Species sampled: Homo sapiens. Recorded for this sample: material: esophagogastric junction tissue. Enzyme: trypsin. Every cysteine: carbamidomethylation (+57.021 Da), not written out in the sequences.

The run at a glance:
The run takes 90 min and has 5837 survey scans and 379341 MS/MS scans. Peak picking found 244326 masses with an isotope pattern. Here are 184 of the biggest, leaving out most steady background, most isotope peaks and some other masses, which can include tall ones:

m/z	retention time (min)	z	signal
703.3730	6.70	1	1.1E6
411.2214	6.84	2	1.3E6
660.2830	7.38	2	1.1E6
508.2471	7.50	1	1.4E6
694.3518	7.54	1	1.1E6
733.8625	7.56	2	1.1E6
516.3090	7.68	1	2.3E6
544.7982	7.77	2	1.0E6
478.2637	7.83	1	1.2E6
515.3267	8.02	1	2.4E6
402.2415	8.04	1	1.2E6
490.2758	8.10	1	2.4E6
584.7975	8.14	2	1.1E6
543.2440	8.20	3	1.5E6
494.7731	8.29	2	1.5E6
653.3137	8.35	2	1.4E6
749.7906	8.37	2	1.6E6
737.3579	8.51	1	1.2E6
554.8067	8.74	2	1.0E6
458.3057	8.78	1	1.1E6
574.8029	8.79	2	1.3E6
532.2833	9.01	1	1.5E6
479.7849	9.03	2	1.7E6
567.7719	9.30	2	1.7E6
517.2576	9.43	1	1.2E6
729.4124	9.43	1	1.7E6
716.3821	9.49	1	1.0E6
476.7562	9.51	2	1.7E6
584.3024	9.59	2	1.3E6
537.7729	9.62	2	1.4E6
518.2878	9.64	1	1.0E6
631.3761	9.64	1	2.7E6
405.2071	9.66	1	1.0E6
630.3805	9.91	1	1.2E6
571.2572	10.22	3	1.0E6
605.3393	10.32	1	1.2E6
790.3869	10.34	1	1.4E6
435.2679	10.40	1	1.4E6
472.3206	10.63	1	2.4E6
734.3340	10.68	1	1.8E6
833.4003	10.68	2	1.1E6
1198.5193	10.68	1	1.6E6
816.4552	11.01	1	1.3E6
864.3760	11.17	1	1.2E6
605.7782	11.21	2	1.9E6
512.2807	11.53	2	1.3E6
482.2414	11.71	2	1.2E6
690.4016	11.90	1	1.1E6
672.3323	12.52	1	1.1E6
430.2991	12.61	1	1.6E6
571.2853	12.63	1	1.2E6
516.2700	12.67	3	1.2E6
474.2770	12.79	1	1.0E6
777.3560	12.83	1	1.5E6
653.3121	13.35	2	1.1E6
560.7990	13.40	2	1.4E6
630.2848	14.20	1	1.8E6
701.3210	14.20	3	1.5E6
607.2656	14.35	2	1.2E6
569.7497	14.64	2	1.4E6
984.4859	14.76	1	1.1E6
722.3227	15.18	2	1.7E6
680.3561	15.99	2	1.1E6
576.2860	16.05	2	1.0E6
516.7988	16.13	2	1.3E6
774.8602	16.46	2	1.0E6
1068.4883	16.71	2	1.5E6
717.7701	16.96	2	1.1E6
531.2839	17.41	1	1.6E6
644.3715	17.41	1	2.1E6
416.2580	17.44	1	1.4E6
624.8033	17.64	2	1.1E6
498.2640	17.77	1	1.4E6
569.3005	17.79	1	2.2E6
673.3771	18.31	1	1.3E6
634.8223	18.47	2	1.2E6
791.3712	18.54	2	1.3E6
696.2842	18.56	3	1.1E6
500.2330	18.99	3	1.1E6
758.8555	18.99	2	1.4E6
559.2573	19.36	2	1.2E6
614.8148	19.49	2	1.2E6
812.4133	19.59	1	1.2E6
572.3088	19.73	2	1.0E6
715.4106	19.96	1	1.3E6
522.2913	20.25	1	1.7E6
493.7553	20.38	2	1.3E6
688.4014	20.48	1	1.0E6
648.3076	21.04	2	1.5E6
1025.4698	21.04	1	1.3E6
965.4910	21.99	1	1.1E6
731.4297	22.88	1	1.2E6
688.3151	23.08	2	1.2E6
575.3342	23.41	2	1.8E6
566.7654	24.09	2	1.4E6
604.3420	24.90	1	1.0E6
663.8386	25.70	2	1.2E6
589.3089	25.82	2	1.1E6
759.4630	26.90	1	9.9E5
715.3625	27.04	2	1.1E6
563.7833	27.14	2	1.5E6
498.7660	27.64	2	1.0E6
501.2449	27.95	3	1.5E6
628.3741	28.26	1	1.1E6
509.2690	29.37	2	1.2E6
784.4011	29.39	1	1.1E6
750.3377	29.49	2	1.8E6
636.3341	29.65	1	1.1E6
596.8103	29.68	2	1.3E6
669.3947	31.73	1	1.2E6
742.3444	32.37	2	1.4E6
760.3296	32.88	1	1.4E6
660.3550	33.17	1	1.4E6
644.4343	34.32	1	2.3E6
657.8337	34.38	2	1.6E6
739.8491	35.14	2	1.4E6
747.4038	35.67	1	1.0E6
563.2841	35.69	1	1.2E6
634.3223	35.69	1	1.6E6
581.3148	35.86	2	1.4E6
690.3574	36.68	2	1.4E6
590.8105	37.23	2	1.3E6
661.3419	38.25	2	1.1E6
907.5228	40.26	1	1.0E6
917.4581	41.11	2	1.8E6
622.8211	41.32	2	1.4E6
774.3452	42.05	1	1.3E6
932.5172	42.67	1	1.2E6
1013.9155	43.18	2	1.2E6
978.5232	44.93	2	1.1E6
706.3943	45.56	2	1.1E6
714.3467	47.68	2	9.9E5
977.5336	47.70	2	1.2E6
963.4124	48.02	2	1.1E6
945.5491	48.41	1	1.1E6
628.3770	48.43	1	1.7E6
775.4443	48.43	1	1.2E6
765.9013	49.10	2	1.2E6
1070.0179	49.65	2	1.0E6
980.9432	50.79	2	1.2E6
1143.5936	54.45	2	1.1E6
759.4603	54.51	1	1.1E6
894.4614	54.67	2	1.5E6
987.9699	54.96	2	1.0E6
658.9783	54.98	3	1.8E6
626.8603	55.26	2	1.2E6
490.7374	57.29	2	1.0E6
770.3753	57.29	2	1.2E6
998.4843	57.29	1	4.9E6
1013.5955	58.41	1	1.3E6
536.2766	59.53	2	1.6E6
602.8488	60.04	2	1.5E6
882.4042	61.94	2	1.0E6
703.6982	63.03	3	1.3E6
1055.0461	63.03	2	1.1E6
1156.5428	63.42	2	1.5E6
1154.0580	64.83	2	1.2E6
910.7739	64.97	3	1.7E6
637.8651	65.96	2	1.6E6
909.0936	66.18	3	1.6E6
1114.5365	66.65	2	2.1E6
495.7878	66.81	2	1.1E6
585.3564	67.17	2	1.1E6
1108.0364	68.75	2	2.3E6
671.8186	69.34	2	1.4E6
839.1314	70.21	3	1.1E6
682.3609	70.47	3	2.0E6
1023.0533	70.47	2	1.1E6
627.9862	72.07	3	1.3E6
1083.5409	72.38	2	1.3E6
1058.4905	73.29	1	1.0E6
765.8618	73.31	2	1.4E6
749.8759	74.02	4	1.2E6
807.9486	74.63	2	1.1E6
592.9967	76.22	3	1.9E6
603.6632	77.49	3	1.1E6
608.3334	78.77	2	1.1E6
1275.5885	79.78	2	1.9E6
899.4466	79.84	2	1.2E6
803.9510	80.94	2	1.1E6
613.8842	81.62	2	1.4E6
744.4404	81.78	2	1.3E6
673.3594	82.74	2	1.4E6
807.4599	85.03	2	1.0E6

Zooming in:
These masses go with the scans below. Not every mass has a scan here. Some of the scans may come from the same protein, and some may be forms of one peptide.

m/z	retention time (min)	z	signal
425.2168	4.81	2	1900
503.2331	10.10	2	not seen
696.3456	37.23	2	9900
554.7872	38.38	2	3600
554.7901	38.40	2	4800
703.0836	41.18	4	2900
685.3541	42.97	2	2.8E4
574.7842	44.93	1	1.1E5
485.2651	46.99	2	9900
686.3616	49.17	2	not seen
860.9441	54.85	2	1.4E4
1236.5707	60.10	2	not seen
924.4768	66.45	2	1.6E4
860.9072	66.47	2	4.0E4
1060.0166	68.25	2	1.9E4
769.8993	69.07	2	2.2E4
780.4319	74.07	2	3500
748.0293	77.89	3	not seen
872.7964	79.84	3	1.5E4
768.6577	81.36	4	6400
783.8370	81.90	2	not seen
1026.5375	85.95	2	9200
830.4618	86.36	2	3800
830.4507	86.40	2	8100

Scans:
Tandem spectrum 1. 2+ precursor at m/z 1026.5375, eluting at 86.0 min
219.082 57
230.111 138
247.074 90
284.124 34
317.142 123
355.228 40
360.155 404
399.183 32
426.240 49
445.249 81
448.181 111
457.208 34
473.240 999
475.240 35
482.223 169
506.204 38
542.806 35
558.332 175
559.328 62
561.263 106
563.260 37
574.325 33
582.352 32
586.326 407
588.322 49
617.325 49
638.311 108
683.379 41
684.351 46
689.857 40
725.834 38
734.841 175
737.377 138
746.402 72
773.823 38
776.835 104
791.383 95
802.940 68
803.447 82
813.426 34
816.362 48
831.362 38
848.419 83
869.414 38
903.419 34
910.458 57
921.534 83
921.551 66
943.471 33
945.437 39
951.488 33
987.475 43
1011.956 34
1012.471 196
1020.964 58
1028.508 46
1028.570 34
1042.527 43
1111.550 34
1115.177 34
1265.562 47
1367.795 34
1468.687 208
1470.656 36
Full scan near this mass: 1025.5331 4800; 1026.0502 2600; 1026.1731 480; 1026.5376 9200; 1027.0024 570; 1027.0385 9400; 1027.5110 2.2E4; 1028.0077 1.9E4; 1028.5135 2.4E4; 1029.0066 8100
Interpreted peaks: 230.111 [y2], 317.142 [y3], 355.228 [b3], 448.181 [y4], 561.263 [y5], 582.352 [b5], 921.534 [b8]
Best hit: LQLLNPEIEAEQILMSPN
How sure: 90%

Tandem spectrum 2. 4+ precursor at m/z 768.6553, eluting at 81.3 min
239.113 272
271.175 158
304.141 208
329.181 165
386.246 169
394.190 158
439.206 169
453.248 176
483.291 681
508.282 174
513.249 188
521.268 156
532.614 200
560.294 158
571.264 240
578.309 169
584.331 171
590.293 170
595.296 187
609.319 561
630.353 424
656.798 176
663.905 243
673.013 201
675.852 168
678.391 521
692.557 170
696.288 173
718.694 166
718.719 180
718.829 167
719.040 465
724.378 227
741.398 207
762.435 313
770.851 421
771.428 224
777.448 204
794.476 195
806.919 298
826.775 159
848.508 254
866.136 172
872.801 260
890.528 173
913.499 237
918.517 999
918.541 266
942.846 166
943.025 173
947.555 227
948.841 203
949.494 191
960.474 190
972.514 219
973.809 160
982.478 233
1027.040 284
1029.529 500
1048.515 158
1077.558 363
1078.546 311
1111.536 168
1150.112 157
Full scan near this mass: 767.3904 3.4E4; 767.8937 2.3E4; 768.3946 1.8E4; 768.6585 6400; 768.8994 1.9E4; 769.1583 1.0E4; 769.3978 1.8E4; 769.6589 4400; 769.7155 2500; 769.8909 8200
Interpreted peaks: 386.246 [y4], 483.291 [y5], 508.282 [b10++], 595.296 [b6], 609.319 [y16+++], 630.353 [y6], 675.852 [y12-NH3++], 718.719 [y20+++], 890.528 [a9], 913.499 [y16++], 918.517 [b9], 948.841 [y26+++], 972.514 [y27+++], 1077.558 [y20++]
Best hit: GVAMVHPLLPGSSTIMIHDLCLVFPAPAK
How sure: 90%

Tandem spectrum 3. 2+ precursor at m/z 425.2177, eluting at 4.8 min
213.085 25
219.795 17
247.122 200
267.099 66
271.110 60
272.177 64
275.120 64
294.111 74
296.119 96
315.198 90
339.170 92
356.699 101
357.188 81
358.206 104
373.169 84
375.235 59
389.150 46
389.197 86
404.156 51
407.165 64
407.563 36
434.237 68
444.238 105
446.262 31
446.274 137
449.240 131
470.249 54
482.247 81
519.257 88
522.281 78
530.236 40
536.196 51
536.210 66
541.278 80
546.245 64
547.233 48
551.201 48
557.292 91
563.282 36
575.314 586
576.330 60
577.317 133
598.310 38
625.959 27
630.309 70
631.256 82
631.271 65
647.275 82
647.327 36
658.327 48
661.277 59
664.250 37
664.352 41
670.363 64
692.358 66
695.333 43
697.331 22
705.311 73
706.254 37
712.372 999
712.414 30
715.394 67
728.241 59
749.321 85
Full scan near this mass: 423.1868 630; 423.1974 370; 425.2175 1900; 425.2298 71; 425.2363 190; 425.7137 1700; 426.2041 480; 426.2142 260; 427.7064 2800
Interpreted peaks: 358.206 [y3-NH3], 375.235 [y3], 446.274 [y4], 575.314 [y5], 712.372 [y6]
Best hit: HHEASIR
How sure: 99%

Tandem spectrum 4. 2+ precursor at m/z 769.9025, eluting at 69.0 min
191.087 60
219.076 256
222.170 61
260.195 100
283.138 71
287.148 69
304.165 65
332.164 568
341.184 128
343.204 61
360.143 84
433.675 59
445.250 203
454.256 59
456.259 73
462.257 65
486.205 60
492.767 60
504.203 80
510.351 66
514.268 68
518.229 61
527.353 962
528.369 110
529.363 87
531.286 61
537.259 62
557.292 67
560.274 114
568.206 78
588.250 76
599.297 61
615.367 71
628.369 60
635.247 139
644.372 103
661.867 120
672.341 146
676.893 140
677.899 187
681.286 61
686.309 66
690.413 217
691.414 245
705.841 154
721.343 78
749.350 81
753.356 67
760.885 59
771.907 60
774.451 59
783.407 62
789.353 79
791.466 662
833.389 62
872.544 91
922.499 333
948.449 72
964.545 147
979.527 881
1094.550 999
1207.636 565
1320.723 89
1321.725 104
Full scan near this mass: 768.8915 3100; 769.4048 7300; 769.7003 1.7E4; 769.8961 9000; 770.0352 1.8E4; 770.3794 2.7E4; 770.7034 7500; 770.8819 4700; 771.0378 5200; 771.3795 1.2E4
Interpreted peaks: no assignments
Best hit: no reliable match

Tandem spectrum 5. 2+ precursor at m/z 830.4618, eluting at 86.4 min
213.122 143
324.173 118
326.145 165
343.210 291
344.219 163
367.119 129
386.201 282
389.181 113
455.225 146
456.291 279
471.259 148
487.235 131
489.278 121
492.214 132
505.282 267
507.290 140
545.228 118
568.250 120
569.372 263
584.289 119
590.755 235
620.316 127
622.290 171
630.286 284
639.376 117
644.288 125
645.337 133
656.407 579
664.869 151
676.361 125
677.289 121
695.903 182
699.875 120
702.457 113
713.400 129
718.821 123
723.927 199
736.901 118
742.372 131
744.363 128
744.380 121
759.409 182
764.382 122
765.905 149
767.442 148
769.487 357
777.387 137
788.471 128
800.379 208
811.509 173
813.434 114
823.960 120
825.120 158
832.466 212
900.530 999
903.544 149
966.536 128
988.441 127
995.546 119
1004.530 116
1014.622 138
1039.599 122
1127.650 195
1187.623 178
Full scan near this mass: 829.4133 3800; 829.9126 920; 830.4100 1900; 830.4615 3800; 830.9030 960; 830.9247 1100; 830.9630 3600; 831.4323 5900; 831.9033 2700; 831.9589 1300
Interpreted peaks: 343.210 [y3], 386.201 [b5], 456.291 [y4], 569.372 [y5], 630.286 [b7-NH3], 639.376 [y6-NH3], 656.407 [y6], 664.869 [y12-NH3++], 736.901 [y14-NH3++], 769.487 [y7], 900.530 [y8], 1004.530 [b10], 1127.650 [y10], 1187.623 [b12-NH3]
Best hit: LGSGAFNLMLSLLPAR
How sure: 99%

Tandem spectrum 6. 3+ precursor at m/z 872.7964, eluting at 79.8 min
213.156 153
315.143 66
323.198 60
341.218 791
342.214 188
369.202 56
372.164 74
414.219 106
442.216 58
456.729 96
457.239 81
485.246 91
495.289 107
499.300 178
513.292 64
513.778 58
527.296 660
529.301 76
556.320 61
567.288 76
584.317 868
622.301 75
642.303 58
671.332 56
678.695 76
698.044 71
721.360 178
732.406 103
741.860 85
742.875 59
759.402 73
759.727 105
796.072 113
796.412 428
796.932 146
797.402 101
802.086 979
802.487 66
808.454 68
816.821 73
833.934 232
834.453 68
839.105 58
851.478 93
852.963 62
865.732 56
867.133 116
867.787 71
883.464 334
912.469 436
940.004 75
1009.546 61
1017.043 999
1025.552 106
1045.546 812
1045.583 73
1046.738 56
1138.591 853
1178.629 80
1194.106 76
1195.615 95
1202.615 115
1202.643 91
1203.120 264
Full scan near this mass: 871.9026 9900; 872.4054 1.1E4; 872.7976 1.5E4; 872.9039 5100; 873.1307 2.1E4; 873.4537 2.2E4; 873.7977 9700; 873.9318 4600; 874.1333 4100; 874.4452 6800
Interpreted peaks: 213.156 [b2], 315.143 [internal QW], 341.218 [b3], 372.164 [internal QWG], 456.729 [y8++], 499.300 [a4], 527.296 [b4], 556.320 [a5], 567.288 [b5-NH3], 584.317 [b5], 721.360 [b7-NH3], 741.860 [y13++], 759.402 [y21+++], 797.402 [y7-H2O], 802.086 [y22+++], 833.934 [y15++], 834.453 [b8-NH3], 851.478 [b8], 867.133 [precursor-NH3+++], 883.464 [y16++], 912.469 [y8], 940.004 [y17++], 1017.043 [y19++], 1025.552 [y9], 1045.546 [y20++], 1138.591 [y21++], 1194.106 [y22-NH3++], 1202.615 [y22++], 1203.120 [y22++ iso1]
Best hit: LVQWGPGLVALQEAEIPEHFGAVR
How sure: 90%

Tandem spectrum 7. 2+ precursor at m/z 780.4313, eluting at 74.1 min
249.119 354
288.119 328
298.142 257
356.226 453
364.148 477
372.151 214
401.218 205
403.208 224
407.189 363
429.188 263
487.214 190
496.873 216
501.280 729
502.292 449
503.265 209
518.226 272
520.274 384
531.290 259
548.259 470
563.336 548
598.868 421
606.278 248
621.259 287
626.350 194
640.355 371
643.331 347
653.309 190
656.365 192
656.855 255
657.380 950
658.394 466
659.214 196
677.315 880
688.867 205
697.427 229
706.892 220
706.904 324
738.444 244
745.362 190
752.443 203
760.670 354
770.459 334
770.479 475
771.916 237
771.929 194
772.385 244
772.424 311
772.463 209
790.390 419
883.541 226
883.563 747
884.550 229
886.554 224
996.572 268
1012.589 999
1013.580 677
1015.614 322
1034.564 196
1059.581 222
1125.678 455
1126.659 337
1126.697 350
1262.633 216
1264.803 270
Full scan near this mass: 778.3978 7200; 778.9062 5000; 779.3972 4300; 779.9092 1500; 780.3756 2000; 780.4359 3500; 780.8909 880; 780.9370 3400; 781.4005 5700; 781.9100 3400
Interpreted peaks: 249.119 [b2], 288.119 [internal TDA], 364.148 [b3], 501.280 [y4], 563.336 [y9++], 598.868 [y10++], 640.355 [y5-NH3], 656.365 [y11++], 657.380 [y5], 677.315 [b6], 706.904 [y12++], 770.459 [y6], 771.916 [precursor-NH3++], 772.385 [b7-H2O], 772.424 [precursor-NH3++ iso1], 790.390 [b7], 883.541 [y7], 884.550 [y7 iso1], 1012.589 [y8], 1059.581 [b9], 1125.678 [y9]
Best hit: FTDALELLRPWAK
How sure: 99%

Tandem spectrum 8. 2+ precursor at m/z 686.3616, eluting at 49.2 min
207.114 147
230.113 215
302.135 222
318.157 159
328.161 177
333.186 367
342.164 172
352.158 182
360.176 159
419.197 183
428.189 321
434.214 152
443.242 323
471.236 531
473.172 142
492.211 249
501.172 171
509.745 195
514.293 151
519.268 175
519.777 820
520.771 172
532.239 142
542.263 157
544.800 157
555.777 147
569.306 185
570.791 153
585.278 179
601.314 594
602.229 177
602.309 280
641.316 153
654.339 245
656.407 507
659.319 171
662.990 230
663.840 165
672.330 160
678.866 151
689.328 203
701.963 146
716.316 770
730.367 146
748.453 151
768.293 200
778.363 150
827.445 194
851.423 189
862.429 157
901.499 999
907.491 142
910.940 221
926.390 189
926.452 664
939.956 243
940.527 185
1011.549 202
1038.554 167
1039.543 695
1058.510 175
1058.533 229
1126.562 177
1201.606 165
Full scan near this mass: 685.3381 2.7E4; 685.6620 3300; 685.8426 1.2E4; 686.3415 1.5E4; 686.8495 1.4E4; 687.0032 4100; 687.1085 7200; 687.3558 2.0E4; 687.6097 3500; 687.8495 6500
Interpreted peaks: 333.186 [y2], 443.242 [a4], 471.236 [b4], 519.777 [y8++], 585.278 [b5], 601.314 [y9++], 656.407 [y5], 716.316 [b6], 901.499 [y7], 926.452 [b8], 1011.549 [a9], 1038.554 [y8], 1039.543 [b9], 1201.606 [y9]
Best hit: AVYHNMPLIWK
How sure: 99%

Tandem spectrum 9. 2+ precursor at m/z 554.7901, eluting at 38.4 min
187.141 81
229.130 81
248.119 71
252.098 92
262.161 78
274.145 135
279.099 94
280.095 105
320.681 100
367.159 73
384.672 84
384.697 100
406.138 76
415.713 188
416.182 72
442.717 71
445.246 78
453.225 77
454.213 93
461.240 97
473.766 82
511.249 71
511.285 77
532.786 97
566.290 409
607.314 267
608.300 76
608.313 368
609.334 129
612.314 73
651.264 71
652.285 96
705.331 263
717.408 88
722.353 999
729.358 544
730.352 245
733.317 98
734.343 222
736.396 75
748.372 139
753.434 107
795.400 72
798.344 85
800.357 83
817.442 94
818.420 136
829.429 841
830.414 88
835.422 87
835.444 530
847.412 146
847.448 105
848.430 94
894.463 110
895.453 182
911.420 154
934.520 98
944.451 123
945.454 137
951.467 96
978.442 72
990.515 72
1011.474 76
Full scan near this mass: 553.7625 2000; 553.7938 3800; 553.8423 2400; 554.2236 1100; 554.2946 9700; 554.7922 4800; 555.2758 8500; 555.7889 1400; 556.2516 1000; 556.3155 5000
Interpreted peaks: 274.145 [b3], 461.240 [y4], 511.285 [y9++], 608.313 [y5], 705.331 [y6-NH3], 722.353 [y6], 817.442 [y7-H2O], 818.420 [y7-NH3], 835.444 [y7], 934.520 [y8]
Best hit: SSVLNFATNR
How sure: 99%

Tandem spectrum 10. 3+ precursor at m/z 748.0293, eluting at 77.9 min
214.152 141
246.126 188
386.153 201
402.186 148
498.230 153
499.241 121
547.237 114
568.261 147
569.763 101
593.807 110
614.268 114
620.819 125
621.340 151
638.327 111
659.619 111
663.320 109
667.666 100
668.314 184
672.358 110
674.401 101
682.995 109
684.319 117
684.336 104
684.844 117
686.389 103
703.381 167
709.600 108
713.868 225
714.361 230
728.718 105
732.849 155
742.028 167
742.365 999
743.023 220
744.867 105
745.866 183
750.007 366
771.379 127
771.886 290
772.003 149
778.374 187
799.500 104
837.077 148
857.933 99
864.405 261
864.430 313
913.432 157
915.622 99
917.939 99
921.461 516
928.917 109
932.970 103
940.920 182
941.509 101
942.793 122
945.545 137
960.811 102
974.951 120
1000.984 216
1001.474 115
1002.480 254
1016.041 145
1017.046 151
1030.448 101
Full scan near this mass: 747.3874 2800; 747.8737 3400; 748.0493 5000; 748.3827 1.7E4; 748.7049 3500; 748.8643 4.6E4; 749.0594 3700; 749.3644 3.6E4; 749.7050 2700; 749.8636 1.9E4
Interpreted peaks: 214.152 [a2], 402.186 [b3], 498.230 [b4-NH3], 684.319 [b5-NH3], 713.868 [y13++], 742.028 [precursor-H2O+++], 742.365 [precursor-NH3+++], 771.379 [y14++], 864.430 [y15++], 945.545 [y8], 1000.984 [y17++]
Best hit: QLCLWDGESHALAWSIDLK
How sure: 90%

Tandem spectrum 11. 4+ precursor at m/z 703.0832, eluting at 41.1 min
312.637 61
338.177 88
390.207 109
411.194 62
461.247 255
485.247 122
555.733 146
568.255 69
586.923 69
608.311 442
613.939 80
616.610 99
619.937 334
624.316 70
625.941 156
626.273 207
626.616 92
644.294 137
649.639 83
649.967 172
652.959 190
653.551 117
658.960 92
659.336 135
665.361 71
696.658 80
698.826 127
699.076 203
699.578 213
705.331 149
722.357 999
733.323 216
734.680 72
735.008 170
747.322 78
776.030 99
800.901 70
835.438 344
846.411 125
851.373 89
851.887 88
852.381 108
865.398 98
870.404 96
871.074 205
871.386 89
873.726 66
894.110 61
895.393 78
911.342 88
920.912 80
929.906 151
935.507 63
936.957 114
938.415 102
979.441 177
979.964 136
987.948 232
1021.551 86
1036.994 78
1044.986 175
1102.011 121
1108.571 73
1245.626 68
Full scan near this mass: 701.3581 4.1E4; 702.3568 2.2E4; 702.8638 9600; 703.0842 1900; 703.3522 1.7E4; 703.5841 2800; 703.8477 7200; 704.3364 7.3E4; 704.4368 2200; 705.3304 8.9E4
Compared with scan 9, the neutral mass is about 1700.74 Da heavier. Shared peaks include that scan's y4, y5, y6 and y7.
Interpreted peaks: 338.177 [b3], 390.207 [y3], 411.194 [internal HSSV], 461.247 [y4], 485.247 [b4], 555.733 [b10++], 608.311 [y5], 625.941 [b17+++], 626.273 [b17+++ iso1], 658.960 [b18+++], 696.658 [b19+++], 698.826 [precursor-NH3++++], 699.076 [precursor-NH3++++ iso1], 705.331 [y6-NH3], 722.357 [y6], 734.680 [b20+++], 735.008 [b20+++ iso1], 747.322 [b13++], 800.901 [y14++], 835.438 [y7], 851.373 [b7], 870.404 [y23+++], 929.906 [b17-NH3++], 938.415 [b8], 979.441 [b18-NH3++], 979.964 [y18++], 987.948 [b18++], 1021.551 [y9], 1036.994 [y19++], 1108.571 [y10], 1245.626 [y11]
Best hit: TVHFHDNSGDVFHAHSSVLNFATNR
How sure: 99%

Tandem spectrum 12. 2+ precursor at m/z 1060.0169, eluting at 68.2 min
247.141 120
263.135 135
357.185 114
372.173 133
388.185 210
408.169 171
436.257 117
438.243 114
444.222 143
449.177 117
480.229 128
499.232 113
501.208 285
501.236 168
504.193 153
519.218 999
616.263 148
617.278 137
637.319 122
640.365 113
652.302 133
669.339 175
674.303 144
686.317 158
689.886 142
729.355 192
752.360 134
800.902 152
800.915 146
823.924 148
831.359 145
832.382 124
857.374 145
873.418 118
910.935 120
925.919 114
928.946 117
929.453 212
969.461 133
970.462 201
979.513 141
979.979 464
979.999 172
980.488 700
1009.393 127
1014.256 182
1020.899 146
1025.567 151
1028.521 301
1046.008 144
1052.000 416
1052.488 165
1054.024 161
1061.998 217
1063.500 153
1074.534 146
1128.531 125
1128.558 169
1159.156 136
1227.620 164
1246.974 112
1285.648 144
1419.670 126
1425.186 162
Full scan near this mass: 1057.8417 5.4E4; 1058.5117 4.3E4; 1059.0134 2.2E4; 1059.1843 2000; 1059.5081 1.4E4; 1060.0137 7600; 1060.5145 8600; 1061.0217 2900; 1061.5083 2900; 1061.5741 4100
Interpreted peaks: 263.135 [y2], 388.185 [b4], 501.208 [b5-H2O], 519.218 [b5], 616.263 [b6], 729.355 [b7], 800.915 [y14++], 857.374 [y7], 928.946 [b17++], 929.453 [b17++ iso1], 970.462 [y8], 1074.534 [b10-H2O], 1128.531 [y10], 1227.620 [y11]
Best hit: TGTQMPIYVTGITNHQNPF
How sure: 90%

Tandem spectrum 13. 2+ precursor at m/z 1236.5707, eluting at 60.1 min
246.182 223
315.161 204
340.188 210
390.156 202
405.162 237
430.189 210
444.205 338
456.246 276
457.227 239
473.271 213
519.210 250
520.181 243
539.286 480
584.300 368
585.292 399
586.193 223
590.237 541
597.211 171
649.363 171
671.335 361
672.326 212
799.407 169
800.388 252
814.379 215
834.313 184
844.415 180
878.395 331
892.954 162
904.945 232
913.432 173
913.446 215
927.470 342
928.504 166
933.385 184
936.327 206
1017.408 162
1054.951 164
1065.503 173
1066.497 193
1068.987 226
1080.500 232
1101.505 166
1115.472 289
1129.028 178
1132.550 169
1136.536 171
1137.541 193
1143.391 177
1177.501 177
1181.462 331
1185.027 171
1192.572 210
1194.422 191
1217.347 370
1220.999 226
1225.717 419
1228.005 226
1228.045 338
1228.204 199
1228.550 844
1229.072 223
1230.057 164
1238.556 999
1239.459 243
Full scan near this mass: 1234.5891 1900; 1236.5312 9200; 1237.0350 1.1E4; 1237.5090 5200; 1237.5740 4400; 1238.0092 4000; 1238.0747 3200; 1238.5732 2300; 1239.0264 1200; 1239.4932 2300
Interpreted peaks: 246.182 [y2], 456.246 [b5], 584.300 [b6], 671.335 [b7], 799.407 [b8], 878.395 [y7], 913.432 [b9], 1065.503 [y18++], 1136.536 [y20++], 1228.045 [precursor-NH3++], 1228.550 [precursor-NH3++ iso1]
Best hit: AEAALQSQNFNSFSVDDECLVK
How sure: 90%

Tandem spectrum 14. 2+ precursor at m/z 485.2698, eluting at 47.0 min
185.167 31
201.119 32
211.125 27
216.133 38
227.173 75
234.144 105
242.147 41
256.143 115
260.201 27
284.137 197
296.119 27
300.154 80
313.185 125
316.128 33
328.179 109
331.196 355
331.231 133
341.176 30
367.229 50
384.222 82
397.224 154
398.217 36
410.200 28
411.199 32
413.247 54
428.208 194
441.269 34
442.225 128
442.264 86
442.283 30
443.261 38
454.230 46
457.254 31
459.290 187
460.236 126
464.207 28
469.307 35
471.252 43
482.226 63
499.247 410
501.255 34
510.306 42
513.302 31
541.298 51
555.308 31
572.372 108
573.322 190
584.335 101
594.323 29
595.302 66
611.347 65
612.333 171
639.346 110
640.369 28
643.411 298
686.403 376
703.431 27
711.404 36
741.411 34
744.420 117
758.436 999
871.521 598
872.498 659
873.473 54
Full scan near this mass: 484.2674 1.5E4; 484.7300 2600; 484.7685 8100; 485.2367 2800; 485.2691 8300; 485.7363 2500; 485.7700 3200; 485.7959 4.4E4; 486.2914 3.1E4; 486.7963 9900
Interpreted peaks: 216.133 [y2-H2O], 234.144 [y2], 256.143 [a2], 284.137 [b2], 313.185 [y3-H2O], 331.196 [y3], 397.224 [b3], 442.225 [y4-H2O], 460.236 [y4], 510.306 [b4], 555.308 [y5-H2O], 573.322 [y5], 639.346 [b5], 686.403 [y6]
Best hit: PWILEPSK
How sure: 99%

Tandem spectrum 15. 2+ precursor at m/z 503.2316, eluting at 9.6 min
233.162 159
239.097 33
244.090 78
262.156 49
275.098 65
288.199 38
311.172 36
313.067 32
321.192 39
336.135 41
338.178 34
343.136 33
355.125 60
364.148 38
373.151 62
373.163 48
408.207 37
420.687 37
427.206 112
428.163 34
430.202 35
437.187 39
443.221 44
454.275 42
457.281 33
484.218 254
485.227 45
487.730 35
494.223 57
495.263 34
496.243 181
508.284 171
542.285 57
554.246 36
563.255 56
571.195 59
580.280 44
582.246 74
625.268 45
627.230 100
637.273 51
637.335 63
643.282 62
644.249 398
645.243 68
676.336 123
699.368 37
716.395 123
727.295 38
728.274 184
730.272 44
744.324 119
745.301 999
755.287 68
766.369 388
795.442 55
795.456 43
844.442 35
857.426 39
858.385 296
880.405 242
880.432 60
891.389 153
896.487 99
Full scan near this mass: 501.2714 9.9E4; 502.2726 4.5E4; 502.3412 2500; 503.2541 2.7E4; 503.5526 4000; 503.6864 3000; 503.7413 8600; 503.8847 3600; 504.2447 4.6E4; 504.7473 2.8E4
Interpreted peaks: 233.162 [a2], 364.148 [y6-H2O++], 373.151 [y6++], 420.687 [y7-H2O++], 427.206 [y3], 484.218 [y4], 494.223 [precursor-H2O++], 627.230 [y5-NH3], 644.249 [y5], 727.295 [y6-H2O], 728.274 [y6-NH3], 745.301 [y6], 858.385 [y7]
Best hit: FLTCGHDR
How sure: 99%

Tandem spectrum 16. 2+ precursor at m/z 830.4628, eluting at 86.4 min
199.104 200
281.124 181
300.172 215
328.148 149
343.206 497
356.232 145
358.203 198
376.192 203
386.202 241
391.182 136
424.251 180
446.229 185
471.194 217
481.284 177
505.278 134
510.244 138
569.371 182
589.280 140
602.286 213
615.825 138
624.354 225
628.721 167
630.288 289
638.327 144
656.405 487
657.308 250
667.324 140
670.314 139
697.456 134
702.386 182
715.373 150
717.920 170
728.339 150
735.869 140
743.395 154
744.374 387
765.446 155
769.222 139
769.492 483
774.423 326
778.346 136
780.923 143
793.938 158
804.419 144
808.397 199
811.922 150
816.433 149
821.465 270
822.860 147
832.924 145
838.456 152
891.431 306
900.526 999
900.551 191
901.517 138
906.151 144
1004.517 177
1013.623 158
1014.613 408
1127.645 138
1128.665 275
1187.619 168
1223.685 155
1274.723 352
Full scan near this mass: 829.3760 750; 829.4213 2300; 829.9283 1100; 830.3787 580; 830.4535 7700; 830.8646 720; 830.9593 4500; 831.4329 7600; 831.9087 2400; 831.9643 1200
The same precursor as scan 5 and at about the same time. Recurring here: that scan's b5, b10, y3, y5, y6, y7, y8 and y10.
Interpreted peaks: 343.206 [y3], 386.202 [b5], 569.371 [y5], 630.288 [b7-NH3], 656.405 [y6], 769.492 [y7], 821.465 [precursor-H2O++], 891.431 [b9], 900.526 [y8], 1004.517 [b10], 1013.623 [y9], 1127.645 [y10], 1187.619 [b12-NH3], 1274.723 [y11]
Best hit: LGSGAFNLMLSLLPAR
How sure: 99%

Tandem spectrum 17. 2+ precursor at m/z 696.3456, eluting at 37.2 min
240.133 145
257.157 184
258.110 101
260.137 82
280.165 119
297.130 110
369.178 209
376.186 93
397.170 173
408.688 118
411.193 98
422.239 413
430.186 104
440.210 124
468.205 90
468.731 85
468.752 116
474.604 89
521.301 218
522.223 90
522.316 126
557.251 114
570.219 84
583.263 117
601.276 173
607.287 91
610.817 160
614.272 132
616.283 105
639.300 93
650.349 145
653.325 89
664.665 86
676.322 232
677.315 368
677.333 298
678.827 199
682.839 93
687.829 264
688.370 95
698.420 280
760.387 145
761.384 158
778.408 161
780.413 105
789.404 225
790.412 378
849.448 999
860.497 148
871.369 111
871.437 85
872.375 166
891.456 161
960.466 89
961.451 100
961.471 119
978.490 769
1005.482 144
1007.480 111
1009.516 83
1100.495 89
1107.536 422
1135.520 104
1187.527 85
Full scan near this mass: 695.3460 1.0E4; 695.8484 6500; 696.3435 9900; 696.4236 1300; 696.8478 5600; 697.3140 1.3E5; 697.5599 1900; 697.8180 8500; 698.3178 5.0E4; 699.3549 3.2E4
Interpreted peaks: 257.157 [a3], 258.110 [internal QE], 376.186 [internal EVF], 397.170 [b4-NH3], 422.239 [y3], 521.301 [y4], 610.817 [y10++], 614.272 [b6], 650.349 [y5], 687.829 [precursor-NH3++], 760.387 [y6-H2O], 761.384 [y6-NH3], 778.408 [y6], 849.448 [y7], 871.369 [b8], 960.466 [y8-H2O], 961.471 [y8-NH3], 978.490 [y8], 1100.495 [b10-NH3], 1107.536 [y9]
Best hit: GNLEEAQEVFQK
How sure: 99%

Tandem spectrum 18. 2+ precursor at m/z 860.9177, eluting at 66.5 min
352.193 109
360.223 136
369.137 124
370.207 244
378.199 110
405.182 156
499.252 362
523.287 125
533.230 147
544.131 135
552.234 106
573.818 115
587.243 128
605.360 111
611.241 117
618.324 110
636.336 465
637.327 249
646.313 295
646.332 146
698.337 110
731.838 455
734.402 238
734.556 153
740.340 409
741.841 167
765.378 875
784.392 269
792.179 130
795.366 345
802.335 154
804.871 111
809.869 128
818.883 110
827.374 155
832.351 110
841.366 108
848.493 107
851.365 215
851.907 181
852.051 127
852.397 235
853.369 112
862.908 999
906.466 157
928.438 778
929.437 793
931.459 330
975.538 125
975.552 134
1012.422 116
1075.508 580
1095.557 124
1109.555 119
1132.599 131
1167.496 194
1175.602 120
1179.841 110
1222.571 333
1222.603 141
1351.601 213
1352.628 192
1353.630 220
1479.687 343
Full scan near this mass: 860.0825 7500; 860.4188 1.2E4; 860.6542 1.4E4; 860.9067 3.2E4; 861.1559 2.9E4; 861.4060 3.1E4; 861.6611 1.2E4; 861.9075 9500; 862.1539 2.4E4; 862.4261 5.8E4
Interpreted peaks: 352.193 [b3-H2O], 360.223 [y4], 370.207 [b3], 499.252 [b4], 533.230 [internal QQEF], 618.324 [y6-H2O], 636.336 [y6], 646.313 [b5], 731.838 [y12-NH3++], 740.340 [y12++], 765.378 [y7], 795.366 [y13-H2O++], 851.907 [precursor-H2O++], 852.397 [precursor-NH3++], 928.438 [y8], 929.437 [y8 iso1], 1075.508 [y9], 1222.571 [y10], 1351.601 [y11], 1479.687 [y12]
Best hit: LQQEFFYEFEGGVK
How sure: 99%

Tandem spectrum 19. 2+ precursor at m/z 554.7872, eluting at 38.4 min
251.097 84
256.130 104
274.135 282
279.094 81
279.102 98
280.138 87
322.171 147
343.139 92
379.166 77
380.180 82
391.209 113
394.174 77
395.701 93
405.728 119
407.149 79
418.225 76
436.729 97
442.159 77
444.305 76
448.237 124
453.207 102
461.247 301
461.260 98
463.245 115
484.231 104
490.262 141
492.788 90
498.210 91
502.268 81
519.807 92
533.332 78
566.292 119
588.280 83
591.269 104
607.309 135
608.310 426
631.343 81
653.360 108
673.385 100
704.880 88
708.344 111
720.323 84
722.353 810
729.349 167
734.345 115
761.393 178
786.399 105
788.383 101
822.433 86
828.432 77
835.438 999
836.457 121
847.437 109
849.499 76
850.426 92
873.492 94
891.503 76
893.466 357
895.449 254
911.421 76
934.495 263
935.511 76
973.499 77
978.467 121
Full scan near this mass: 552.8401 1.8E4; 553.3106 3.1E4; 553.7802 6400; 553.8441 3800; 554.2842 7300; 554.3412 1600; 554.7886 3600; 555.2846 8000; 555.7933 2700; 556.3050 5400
The same precursor as scan 9 and at about the same time. Shared peaks include scan 9's y4, y5, y6 and y7.
Interpreted peaks: 256.130 [b3-H2O], 274.135 [b3], 418.225 [y7++], 461.247 [y4], 484.231 [b5-NH3], 502.268 [y9-H2O++], 608.310 [y5], 722.353 [y6], 835.438 [y7], 934.495 [y8]
Best hit: SSVLNFATNR
How sure: 99%

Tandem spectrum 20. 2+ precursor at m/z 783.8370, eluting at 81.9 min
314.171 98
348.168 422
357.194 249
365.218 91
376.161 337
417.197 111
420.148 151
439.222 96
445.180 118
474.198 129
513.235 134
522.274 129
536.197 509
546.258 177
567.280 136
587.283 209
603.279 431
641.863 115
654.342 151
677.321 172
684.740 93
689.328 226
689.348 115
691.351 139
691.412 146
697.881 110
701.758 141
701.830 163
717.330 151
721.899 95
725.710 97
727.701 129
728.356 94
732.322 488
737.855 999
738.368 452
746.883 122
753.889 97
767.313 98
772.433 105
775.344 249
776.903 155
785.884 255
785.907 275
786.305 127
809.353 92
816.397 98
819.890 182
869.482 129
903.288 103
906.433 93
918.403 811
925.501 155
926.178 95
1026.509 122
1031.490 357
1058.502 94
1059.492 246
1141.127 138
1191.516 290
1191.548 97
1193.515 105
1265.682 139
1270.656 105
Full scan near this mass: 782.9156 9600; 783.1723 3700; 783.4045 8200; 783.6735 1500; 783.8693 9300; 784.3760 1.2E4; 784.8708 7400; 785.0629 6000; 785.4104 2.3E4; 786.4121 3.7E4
Interpreted peaks: 348.168 [a3], 376.161 [b3], 536.197 [b4], 816.397 [y6], 1031.490 [y8], 1191.516 [y9]
Best hit: FNNCTNDM(ox)FLFK
How sure: 90%

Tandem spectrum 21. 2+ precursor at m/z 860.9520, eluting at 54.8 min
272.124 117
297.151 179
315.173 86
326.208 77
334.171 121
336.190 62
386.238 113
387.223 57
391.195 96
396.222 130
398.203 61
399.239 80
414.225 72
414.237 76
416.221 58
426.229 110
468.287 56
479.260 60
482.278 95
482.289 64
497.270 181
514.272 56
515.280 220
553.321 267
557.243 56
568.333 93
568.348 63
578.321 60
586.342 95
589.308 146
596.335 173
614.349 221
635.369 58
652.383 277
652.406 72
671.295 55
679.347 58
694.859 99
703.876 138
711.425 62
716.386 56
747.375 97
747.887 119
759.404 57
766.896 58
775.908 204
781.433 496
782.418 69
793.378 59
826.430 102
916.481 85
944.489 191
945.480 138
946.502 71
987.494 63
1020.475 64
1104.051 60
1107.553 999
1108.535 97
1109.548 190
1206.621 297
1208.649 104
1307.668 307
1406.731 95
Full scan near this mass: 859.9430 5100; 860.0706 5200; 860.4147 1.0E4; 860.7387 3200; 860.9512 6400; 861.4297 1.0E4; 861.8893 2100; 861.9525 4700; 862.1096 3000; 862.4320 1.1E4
Interpreted peaks: 297.151 [b4-H2O], 386.238 [a5], 387.223 [internal SVTV], 396.222 [b5-H2O], 414.237 [b5], 482.278 [y4], 497.270 [b6-H2O], 515.280 [b6], 553.321 [y5], 596.335 [b7-H2O], 614.349 [b7], 635.369 [y6-NH3], 652.383 [y6], 694.859 [y12-H2O++], 703.876 [y12++], 759.404 [b8-H2O], 766.896 [y14-H2O++], 775.908 [y14++], 781.433 [y7], 944.489 [y8], 1107.553 [y9], 1206.621 [y10], 1307.668 [y11], 1406.731 [y12]
Best hit: AVGSVTVYYEVAGHLR
How sure: 99%

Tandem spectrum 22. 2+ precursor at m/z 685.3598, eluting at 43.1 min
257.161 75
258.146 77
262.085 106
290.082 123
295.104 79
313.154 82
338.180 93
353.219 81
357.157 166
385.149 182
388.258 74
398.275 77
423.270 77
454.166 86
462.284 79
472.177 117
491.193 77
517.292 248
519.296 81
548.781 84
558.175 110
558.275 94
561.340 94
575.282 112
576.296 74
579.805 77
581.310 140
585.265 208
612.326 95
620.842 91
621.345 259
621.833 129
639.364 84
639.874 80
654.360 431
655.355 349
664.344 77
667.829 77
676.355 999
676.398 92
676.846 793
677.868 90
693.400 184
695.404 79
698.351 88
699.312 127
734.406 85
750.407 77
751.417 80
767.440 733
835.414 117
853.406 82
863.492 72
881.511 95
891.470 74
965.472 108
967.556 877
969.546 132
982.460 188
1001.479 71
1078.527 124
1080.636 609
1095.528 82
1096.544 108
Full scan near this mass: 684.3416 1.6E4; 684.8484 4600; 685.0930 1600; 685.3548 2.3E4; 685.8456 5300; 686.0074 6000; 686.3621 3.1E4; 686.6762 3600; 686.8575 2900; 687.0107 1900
Interpreted peaks: 257.161 [y2-H2O], 258.146 [y2-NH3], 262.085 [a2], 290.082 [b2], 385.149 [b3-H2O], 388.258 [y3], 472.177 [b4-H2O], 517.292 [y4], 585.265 [b5-H2O], 612.326 [y10-NH3++], 620.842 [y10++], 654.360 [y5], 676.355 [precursor-H2O++], 676.846 [precursor-NH3++], 698.351 [b6-H2O], 750.407 [y6-NH3], 767.440 [y6], 835.414 [b7-H2O], 863.492 [y7-NH3], 967.556 [y8], 982.460 [b8], 1080.636 [y9]
Best hit: ECLSILHEIQK
How sure: 99%

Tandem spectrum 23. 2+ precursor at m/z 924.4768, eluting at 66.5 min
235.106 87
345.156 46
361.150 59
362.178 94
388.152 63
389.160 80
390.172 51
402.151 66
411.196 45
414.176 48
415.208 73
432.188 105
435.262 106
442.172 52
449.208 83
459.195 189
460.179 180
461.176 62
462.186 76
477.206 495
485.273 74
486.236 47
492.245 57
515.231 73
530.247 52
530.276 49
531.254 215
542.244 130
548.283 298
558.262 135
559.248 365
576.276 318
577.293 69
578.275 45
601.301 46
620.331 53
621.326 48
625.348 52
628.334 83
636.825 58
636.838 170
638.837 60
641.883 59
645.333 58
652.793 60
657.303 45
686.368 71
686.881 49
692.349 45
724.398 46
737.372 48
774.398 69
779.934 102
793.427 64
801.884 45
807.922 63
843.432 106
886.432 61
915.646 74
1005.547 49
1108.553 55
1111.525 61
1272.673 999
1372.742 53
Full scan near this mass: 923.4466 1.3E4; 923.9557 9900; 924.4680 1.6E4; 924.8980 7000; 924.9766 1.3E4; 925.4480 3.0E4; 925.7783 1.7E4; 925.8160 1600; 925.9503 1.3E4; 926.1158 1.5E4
Interpreted peaks: 235.106 [b2], 388.152 [b4-H2O], 459.195 [b5-H2O], 460.179 [b5-NH3], 477.206 [b5], 548.283 [a6], 558.262 [b6-H2O], 559.248 [b6-NH3], 576.276 [b6], 620.331 [y5], 628.334 [y11-NH3++], 636.838 [y11++], 686.368 [y12++], 843.432 [b9], 1272.673 [y11]
Best hit: SFGNAVPGLTFHWSVTK
How sure: 80%

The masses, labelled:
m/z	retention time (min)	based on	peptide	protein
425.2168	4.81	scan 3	HHEASIR	NUP210
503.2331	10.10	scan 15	FLTCGHDR	EML3
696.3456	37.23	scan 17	GNLEEAQEVFQK	TTC39B
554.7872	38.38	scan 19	SSVLNFATNR	NUP210
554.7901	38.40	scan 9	SSVLNFATNR	NUP210
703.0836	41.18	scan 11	TVHFHDNSGDVFHAHSSVLNFATNR	NUP210
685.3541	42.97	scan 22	ECLSILHEIQK	TTC39B
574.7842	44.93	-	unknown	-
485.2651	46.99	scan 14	PWILEPSK	NUP210
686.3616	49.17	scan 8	AVYHNMPLIWK	MRPS27
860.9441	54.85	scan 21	AVGSVTVYYEVAGHLR	NUP210
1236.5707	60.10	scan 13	AEAALQSQNFNSFSVDDECLVK	TTC39B
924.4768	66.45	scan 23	SFGNAVPGLTFHWSVTK (uncertain)	NUP210, if the peptide is right
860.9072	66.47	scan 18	LQQEFFYEFEGGVK	TTC39B
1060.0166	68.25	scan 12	TGTQMPIYVTGITNHQNPF	NUP210
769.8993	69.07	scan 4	unknown	-
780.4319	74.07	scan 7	FTDALELLRPWAK	TTC39B
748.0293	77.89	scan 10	QLCLWDGESHALAWSIDLK	EML3
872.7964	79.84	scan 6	LVQWGPGLVALQEAEIPEHFGAVR	EML3
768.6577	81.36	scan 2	GVAMVHPLLPGSSTIMIHDLCLVFPAPAK	NUP210
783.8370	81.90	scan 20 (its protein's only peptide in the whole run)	FNNCTNDM(ox)FLFK	CST7 (rests on one peptide)
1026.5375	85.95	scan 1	LQLLNPEIEAEQILMSPN	NUP210
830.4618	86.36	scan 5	LGSGAFNLMLSLLPAR	TTC39B
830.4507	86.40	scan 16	LGSGAFNLMLSLLPAR	TTC39B

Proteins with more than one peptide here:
- Scans 1, 2, 3, 9, 11, 12, 14, 19 and 21: 8 peptides of Nuclear pore membrane glycoprotein 210 (NUP210, Q8TEM1). These scans cover residues 670-677, 942-970, 1181-1199, 1226-1232, 1286-1303, 1405-1429 and 1529-1544 of its 1887 residues. Scan 23 may belong here too.
- Scans 5, 7, 13, 16, 17, 18 and 22: 6 peptides of Tetratricopeptide repeat protein 39B (TTC39B, Q5VTQ0). These scans cover residues 151-163, 276-286, 289-318, 407-418 and 567-588 of its 682 residues.
- Scans 6, 10 and 15: 3 peptides of Echinoderm microtubule-associated protein-like 3 (EML3, Q32P44). These scans cover residues 538-561 and 612-638 of its 896 residues.